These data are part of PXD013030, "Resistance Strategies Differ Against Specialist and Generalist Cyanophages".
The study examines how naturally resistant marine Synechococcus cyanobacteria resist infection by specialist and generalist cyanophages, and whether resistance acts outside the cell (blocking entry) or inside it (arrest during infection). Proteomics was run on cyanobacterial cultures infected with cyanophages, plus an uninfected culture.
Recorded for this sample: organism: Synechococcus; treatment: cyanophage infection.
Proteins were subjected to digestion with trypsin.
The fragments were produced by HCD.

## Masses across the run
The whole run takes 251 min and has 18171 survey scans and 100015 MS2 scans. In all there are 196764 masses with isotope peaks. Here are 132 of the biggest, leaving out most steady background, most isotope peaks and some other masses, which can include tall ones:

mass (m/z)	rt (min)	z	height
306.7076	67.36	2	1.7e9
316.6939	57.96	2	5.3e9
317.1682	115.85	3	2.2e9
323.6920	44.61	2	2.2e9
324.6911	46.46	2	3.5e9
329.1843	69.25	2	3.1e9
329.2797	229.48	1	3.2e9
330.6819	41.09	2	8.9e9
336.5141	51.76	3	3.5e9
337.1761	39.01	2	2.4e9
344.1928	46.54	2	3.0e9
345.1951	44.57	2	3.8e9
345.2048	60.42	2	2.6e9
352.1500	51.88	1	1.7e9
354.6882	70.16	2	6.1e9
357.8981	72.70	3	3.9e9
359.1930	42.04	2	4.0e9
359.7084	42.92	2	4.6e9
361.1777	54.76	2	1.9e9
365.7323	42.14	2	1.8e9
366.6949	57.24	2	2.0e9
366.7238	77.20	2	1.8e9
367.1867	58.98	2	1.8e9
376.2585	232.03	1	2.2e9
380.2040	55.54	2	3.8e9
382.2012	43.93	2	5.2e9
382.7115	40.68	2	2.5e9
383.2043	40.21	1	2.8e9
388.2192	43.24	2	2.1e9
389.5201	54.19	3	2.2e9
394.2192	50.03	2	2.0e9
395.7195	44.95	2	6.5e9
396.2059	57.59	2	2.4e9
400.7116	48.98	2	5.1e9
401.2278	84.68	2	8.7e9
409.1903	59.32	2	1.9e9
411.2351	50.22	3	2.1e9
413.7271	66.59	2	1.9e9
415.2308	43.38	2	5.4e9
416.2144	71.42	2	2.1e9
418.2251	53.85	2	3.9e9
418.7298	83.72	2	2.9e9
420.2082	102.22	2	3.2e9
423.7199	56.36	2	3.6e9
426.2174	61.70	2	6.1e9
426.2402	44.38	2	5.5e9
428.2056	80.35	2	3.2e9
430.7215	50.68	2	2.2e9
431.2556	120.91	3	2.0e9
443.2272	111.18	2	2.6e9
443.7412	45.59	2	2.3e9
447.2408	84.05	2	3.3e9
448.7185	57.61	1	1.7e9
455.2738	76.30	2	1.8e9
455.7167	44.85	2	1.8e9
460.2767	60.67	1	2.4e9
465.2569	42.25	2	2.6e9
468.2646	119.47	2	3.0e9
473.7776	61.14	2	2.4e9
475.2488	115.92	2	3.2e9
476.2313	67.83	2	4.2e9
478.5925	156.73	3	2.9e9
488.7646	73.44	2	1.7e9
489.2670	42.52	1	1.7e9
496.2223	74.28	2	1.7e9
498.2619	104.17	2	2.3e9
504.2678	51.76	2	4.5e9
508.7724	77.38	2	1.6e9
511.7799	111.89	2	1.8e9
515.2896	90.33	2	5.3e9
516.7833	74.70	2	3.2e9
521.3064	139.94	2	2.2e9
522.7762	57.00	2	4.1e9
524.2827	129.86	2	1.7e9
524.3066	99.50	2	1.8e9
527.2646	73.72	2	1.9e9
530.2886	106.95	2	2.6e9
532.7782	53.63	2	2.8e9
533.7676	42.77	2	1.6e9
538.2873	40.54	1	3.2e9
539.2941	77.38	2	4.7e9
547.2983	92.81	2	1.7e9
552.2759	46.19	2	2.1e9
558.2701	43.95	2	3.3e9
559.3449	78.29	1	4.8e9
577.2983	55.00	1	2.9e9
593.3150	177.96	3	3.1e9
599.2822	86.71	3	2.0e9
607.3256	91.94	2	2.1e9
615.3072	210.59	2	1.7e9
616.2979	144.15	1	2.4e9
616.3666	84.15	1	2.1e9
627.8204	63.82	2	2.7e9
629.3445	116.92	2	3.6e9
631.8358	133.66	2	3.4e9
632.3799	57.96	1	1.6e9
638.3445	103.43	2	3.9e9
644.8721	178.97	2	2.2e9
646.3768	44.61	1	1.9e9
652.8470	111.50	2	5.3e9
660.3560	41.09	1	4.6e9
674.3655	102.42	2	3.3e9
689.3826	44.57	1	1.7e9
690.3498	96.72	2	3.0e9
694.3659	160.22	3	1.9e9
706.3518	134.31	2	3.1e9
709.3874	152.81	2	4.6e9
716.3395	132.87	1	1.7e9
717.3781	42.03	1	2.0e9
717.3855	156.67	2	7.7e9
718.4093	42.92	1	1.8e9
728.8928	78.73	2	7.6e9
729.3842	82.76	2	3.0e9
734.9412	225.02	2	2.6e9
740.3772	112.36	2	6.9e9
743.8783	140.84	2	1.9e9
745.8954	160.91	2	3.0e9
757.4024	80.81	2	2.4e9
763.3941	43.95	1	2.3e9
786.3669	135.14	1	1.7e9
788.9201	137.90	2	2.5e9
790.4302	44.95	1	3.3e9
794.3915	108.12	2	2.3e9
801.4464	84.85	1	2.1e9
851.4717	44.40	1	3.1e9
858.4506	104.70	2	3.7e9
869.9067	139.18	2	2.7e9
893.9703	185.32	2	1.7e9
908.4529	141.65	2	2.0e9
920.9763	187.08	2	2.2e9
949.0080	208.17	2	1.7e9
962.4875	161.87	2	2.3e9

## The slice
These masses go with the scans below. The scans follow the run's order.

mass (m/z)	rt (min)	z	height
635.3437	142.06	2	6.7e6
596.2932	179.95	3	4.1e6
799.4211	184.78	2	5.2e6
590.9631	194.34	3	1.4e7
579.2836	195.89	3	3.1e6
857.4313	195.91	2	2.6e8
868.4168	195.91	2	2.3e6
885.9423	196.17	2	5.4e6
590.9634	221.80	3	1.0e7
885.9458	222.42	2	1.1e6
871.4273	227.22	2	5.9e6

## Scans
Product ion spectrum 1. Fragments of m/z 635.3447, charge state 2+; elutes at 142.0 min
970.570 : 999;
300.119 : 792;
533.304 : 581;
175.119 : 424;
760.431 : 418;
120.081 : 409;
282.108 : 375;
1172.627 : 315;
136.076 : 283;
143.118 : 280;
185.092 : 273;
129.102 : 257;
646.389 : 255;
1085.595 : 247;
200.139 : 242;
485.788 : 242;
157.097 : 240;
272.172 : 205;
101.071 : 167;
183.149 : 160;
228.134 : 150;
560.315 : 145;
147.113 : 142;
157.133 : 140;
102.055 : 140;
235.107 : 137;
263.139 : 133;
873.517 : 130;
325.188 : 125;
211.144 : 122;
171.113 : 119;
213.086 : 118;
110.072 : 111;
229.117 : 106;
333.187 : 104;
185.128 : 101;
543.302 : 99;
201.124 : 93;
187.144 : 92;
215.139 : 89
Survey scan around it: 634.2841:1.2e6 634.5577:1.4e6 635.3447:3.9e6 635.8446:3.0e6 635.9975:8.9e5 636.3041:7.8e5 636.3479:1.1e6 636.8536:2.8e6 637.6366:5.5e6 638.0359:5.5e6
Fragment ions: y1 175.119, y3 333.187, y5 533.304, y6 646.389, y7 760.431, y8 873.517, y9 970.570, y9 2+ 485.788, y10 1085.595, y10 2+ 543.302, y11 1172.627, b2 185.092, b3 300.119, b3-H2O 282.108, a2 157.097, int(PL-CO) 183.149, int(LN-CO) 200.139, int(IS) 201.124, int(PL) 211.144, int(DP) 213.086, int(LN) 228.134, int(PLN) 325.188
Putative peptide: PSDPLNISLSAR, confident

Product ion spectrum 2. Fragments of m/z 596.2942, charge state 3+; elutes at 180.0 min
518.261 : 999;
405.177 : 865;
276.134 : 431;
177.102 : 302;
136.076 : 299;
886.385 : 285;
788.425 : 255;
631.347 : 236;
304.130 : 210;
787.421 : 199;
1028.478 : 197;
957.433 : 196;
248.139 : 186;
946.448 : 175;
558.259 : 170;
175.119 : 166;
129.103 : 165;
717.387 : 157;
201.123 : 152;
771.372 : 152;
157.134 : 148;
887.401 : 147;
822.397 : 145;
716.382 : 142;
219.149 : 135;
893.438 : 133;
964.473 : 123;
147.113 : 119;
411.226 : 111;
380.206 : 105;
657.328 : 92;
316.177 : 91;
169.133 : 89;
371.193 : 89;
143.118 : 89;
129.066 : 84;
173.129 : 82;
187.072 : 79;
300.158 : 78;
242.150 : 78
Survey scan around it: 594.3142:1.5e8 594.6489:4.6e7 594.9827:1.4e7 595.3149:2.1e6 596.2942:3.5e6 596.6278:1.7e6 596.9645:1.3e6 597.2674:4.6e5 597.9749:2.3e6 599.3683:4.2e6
Fragment ions: y1 147.113, y3 411.226, y4 558.259, y5 657.328, y6 771.372, y8 957.433, y9 1028.478, b2 276.134, b3 405.177, b4 518.261, b5 631.347, y1-H2O 129.103, y7-CH4SO 822.397, y8-CH4SO 893.438, y9-CH4SO 964.473, a1 177.102, a2 248.139, int(AD) 187.072, int(IQ) 242.150, Imm-Y 136.076
Putative peptide: [Carbamidomethyl]-FAELIQAADNVM[Oxidation]TYK, likely

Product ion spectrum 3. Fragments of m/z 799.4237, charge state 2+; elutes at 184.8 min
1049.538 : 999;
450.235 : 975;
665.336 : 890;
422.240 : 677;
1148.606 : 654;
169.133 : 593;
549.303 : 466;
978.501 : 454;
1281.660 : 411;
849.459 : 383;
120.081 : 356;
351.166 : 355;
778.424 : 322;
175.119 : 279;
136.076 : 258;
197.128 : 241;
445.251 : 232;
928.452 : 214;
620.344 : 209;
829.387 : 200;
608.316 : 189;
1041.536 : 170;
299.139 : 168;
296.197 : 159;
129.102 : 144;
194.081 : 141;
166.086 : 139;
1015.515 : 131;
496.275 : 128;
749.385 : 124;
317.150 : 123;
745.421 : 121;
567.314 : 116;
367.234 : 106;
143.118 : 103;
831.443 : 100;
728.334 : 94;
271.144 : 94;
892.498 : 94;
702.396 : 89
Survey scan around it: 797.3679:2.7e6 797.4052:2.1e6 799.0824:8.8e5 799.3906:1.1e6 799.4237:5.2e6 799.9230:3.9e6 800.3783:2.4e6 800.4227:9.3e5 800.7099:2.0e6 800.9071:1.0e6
Fragment ions: y1 175.119, y4 445.251, y5 608.316, y6 665.336, y7 778.424, y8 849.459, y9 978.501, y10 1049.538, y11 1148.606, b4 351.166, b5 450.235, b6 549.303, b7 620.344, b8 749.385, a5 422.240, int(PV-CO) 169.133, int(PV) 197.128, int(PVV) 296.197, int(APVV) 367.234, int(PVVAE) 496.275, int(PVVAEA) 567.314, Imm-Y 136.076
Putative peptide: [Gln->pyro-Glu]-QAAPVVAEAIGYGNVR, confident
Probable second peptide in the scan: LEDSLLVTGFAYDR, 2+, precursor 799.91. Ions: y6 728.334, y7 829.387, y8 928.452, y9 1041.536

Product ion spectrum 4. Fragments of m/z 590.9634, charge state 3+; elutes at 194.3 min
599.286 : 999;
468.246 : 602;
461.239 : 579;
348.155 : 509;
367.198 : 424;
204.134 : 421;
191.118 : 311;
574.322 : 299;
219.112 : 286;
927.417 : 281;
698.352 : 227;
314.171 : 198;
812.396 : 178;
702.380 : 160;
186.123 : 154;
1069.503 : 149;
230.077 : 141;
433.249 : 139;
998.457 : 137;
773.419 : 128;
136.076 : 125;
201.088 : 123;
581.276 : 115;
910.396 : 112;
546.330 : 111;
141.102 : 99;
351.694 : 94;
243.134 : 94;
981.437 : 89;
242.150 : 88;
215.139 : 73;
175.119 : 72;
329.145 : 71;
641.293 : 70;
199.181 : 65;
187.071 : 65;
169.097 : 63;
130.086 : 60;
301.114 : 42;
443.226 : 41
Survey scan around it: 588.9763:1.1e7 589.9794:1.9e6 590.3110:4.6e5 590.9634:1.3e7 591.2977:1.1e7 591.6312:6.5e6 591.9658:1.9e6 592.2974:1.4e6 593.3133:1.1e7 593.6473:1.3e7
Fragment ions: no ion series assigned
Putative peptide: no reliable match

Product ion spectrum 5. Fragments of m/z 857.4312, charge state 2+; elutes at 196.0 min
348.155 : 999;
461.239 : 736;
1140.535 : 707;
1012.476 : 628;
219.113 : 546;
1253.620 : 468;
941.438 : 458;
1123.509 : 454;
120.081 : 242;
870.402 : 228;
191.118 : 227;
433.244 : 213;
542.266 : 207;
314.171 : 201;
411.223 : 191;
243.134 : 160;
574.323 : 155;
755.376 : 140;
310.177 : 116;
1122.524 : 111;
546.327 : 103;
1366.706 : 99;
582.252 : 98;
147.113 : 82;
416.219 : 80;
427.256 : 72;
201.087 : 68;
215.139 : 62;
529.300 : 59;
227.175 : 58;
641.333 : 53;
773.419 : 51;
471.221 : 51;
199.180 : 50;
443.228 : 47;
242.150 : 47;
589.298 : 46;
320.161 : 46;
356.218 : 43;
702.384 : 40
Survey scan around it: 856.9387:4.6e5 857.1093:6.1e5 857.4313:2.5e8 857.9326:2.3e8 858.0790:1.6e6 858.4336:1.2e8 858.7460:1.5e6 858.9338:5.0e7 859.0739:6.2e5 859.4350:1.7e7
Fragment ions: y1 147.113, y2 310.177, y3 411.223, y4 542.266, y5 641.333, y6 755.376, y7 870.402, y8 941.438, y8 2+ 471.221, y9 1012.476, y10 1140.535, y11 1253.620, y12 1366.706, b2 219.113, b3 348.155, b4 461.239, b5 574.323, b6 702.384, b7 773.419, y10-H2O 1122.524, y10-NH3 1123.509, b4-H2O 443.228, a2 191.118, a3 320.161, a4 433.244, a5 546.327, int(LI-CO) 199.180, int(AE) 201.087, int(EL-CO) 215.139, int(LI) 227.175, int(IQ) 242.150, int(EL) 243.134, int(AEL) 314.171, int(ELI) 356.218, int(AELI) 427.256, Imm-F 120.081
Putative peptide: FAELIQAADNVMTYK, confident

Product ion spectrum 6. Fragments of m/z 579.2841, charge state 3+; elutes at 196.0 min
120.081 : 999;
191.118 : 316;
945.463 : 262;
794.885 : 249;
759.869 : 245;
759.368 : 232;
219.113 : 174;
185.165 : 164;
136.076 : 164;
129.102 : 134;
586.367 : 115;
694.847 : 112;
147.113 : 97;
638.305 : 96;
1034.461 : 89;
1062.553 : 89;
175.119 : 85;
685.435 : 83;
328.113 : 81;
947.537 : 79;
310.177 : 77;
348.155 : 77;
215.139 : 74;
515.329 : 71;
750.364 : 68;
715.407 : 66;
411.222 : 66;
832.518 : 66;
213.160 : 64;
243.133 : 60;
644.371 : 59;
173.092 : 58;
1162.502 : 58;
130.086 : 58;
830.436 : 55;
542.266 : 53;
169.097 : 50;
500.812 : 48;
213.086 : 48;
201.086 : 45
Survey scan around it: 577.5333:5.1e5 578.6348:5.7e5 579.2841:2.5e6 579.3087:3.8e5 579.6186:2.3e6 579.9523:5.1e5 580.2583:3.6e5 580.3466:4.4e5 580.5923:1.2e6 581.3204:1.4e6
Compared with scan 5, this peptide measures about 21.98 Da heavier. Shared peaks include that scan's b2, b3, y1, y2, y3 and y4. Shifted by that mass: scan 5's y9 to 1034.461.
Fragment ions: y1 147.113, y2 310.177, y3 411.222, y4 542.266, y9 1034.461, y11 2+ 638.305, y12 2+ 694.847, y13 2+ 759.368, y14 2+ 794.885, b2 219.113, b3 348.155, y1-H2O 129.102, y1-NH3 130.086, y13-H2O 2+ 750.364, a2 191.118, int(AE-CO) 173.092, int(AE) 201.086, int(EL-CO) 215.139, int(EL) 243.133, Imm-F 120.081, Imm-Y 136.076, y13 2+ isotope 759.869
Putative peptide: FAELIQAADNVMTYK with a sodium ion in place of a proton (+21.982 Da) (unlocalised), probable

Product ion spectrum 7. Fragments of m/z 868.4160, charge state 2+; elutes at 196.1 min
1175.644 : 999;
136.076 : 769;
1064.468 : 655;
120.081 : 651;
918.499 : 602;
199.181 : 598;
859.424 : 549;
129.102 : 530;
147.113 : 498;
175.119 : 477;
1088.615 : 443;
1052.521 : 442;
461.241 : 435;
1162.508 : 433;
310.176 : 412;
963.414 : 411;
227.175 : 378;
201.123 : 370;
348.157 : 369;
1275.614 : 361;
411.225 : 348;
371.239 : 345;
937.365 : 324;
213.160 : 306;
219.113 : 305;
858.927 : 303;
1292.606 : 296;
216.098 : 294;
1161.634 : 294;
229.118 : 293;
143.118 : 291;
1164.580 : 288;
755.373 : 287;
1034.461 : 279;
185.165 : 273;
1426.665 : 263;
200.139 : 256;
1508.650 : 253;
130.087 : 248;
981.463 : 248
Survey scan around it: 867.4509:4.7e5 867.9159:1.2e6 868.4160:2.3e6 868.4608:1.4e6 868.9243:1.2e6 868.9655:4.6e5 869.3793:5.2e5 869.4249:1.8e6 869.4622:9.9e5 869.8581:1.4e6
Same neutral mass as scan 6, at another charge and at about the same time. The peaks in common include that scan's b2, b3, y1, y2, y3 and y9.
Fragment ions: y1 147.113, y2 310.176, y3 411.225, y6 755.373, y8 963.414, y9 1034.461, y10 1162.508, y11 1275.614, b2 219.113, b3 348.157, b4 461.241, b9 981.463, b13 1426.665, y1-H2O 129.102, y1-NH3 130.087, precursor-H2O 2+ 859.424, int(LI-CO) 199.181, int(LI) 227.175, Imm-F 120.081, Imm-Y 136.076
Putative peptide: FAELIQAADNVMTYK, carrying a sodium ion in place of a proton (+21.982 Da) at an undetermined site, probable

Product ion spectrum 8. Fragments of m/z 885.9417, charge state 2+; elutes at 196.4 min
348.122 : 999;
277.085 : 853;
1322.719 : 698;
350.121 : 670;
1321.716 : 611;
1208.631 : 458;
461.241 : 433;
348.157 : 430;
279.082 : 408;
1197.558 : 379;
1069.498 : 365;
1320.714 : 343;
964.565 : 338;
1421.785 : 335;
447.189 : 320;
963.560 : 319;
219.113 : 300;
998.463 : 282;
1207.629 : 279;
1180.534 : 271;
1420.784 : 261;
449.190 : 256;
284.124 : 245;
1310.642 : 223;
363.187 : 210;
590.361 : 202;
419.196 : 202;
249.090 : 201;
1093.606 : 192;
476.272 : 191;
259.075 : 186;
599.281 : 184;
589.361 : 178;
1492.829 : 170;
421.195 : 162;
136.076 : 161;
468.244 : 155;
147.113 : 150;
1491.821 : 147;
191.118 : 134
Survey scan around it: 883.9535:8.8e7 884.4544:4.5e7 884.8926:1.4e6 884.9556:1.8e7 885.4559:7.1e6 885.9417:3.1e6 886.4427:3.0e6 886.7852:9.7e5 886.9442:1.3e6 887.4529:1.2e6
Fragment ions: y1 147.113, y4 599.281, y8 998.463, y9 1069.498, y10 1197.558, y11 1310.642, b2 219.113, b3 348.157, b4 461.241, y10-NH3 1180.534, a2 191.118, Imm-Y 136.076
Putative peptide: FAELIQAADNVM[Carbamidomethyl]TYK, possible

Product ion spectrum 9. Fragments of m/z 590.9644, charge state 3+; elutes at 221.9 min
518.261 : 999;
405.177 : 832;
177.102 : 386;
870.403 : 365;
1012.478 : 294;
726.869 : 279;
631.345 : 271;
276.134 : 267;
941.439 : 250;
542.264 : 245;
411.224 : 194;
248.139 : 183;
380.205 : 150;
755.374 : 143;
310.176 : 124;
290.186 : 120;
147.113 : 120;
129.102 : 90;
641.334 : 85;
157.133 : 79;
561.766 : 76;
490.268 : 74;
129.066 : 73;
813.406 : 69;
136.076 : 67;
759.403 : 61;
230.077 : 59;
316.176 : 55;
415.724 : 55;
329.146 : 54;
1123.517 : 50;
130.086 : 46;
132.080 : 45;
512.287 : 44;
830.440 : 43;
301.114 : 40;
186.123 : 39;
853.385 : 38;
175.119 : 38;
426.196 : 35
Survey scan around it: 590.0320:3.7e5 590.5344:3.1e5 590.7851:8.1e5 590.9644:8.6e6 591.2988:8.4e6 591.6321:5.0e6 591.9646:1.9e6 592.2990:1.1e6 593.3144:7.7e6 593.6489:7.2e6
Compared with scan 5, this peptide measures about 57.02 Da heavier. Shared peaks include scan 5's y2, y3, y4, y5, y6, y7, y8 and y9. Moved by the same mass: scan 5's b2 to 276.134, b3 to 405.177, b4 to 518.261, b5 to 631.345, b6 to 759.403.
Fragment ions: y1 147.113, y2 310.176, y3 411.224, y4 542.264, y5 641.334, y6 755.374, y7 870.403, y8 941.439, y9 1012.478, b2 276.134, b3 405.177, b4 518.261, b5 631.345, b6 759.403, b7 830.440, y1-H2O 129.102, y1-NH3 130.086, y10-NH3 1123.517, y10-H2O 2+ 561.766, b7-NH3 813.406, a1 177.102, a2 248.139, a4 490.268, int(DN) 230.077, int(ADN) 301.114, int(DNV) 329.146, Imm-Y 136.076
Putative peptide: [Carbamidomethyl]-FAELIQAADNVMTYK, likely

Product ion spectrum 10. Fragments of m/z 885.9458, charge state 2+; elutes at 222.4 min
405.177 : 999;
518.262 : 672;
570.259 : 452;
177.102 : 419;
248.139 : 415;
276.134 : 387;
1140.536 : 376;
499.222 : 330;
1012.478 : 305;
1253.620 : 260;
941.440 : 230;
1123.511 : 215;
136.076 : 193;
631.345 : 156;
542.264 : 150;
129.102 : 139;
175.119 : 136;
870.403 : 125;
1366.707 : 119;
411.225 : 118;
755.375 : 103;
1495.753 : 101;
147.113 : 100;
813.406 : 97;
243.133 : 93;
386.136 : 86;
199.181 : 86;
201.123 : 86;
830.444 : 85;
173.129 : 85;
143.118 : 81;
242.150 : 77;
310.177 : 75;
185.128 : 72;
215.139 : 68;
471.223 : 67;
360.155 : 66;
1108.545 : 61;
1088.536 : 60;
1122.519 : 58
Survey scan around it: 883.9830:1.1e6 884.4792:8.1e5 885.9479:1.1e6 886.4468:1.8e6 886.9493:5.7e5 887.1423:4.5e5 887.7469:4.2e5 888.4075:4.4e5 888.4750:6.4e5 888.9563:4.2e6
Relative to scan 5, the neutral mass is about 57.03 Da heavier. Shared peaks include scan 5's y6, y7, y8, y8 2+, y9, y10, y11 and y12. Shifted by that mass: that scan's b2 to 276.134, b3 to 405.177, b4 to 518.262, b5 to 631.345, b7 to 830.444.
Fragment ions: y1 147.113, y2 310.177, y3 411.225, y4 542.264, y6 755.375, y7 870.403, y8 941.440, y8 2+ 471.223, y9 1012.478, y10 1140.536, y11 1253.620, y12 1366.707, y13 1495.753, b2 276.134, b3 405.177, b4 518.262, b5 631.345, b7 830.444, y1-H2O 129.102, y10-H2O 1122.519, y10-NH3 1123.511, a1 177.102, a2 248.139, int(EL-CO) 215.139, int(IQ) 242.150, int(EL) 243.133, Imm-Y 136.076
Putative peptide: [Carbamidomethyl]-FAELIQAADNVMTYK, likely

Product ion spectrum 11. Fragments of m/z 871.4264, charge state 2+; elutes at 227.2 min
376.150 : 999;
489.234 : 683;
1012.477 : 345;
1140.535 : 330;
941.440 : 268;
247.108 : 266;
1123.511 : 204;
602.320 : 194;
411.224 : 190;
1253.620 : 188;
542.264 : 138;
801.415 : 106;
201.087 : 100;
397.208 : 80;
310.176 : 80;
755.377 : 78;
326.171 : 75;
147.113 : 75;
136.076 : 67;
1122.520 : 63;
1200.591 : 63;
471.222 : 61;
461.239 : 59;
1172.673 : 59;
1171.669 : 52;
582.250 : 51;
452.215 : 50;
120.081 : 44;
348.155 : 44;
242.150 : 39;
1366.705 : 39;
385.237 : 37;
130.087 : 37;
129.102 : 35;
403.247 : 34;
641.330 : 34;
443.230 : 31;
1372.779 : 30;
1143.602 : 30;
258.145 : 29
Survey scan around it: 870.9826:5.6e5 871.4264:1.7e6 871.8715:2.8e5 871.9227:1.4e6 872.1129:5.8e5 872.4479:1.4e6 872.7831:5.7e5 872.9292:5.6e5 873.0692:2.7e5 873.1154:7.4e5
Relative to scan 5, the neutral mass is about 27.99 Da heavier. Shared peaks include that scan's y5, y6, y8, y8 2+, y9, y10, y11 and y12. Moved by the same mass: that scan's b2 to 247.108, b3 to 376.150, b4 to 489.234, b5 to 602.320, b7 to 801.415.
Fragment ions: y1 147.113, y2 310.176, y3 411.224, y4 542.264, y5 641.330, y6 755.377, y8 941.440, y8 2+ 471.222, y9 1012.477, y10 1140.535, y11 1253.620, y12 1366.705, b2 247.108, b3 376.150, b4 489.234, b5 602.320, b7 801.415, b11 1200.591, y1-H2O 129.102, y1-NH3 130.087, y10-H2O 1122.520, y10-NH3 1123.511, a3 348.155, a4 461.239, int(AE) 201.087, int(IQ) 242.150, Imm-F 120.081, Imm-Y 136.076
Putative peptide: [Formyl]-FAELIQAADNVMTYK, probable

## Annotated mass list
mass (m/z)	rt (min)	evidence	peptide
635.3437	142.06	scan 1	PSDPLNISLSAR
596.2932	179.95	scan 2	[Carbamidomethyl]-FAELIQAADNVM[Oxidation]TYK (uncertain)
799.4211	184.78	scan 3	[Gln->pyro-Glu]-QAAPVVAEAIGYGNVR
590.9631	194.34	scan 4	not assigned
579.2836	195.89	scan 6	FAELIQAADNVMTYK with a sodium ion in place of a proton (+21.982 Da); the site is not settled
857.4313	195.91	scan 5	FAELIQAADNVMTYK
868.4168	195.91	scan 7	FAELIQAADNVMTYK with a sodium ion in place of a proton (+21.982 Da) (unlocalised)
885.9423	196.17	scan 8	FAELIQAADNVM[Carbamidomethyl]TYK (only a guess)
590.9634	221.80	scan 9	[Carbamidomethyl]-FAELIQAADNVMTYK (uncertain)
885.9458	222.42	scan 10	[Carbamidomethyl]-FAELIQAADNVMTYK (uncertain)
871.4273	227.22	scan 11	[Formyl]-FAELIQAADNVMTYK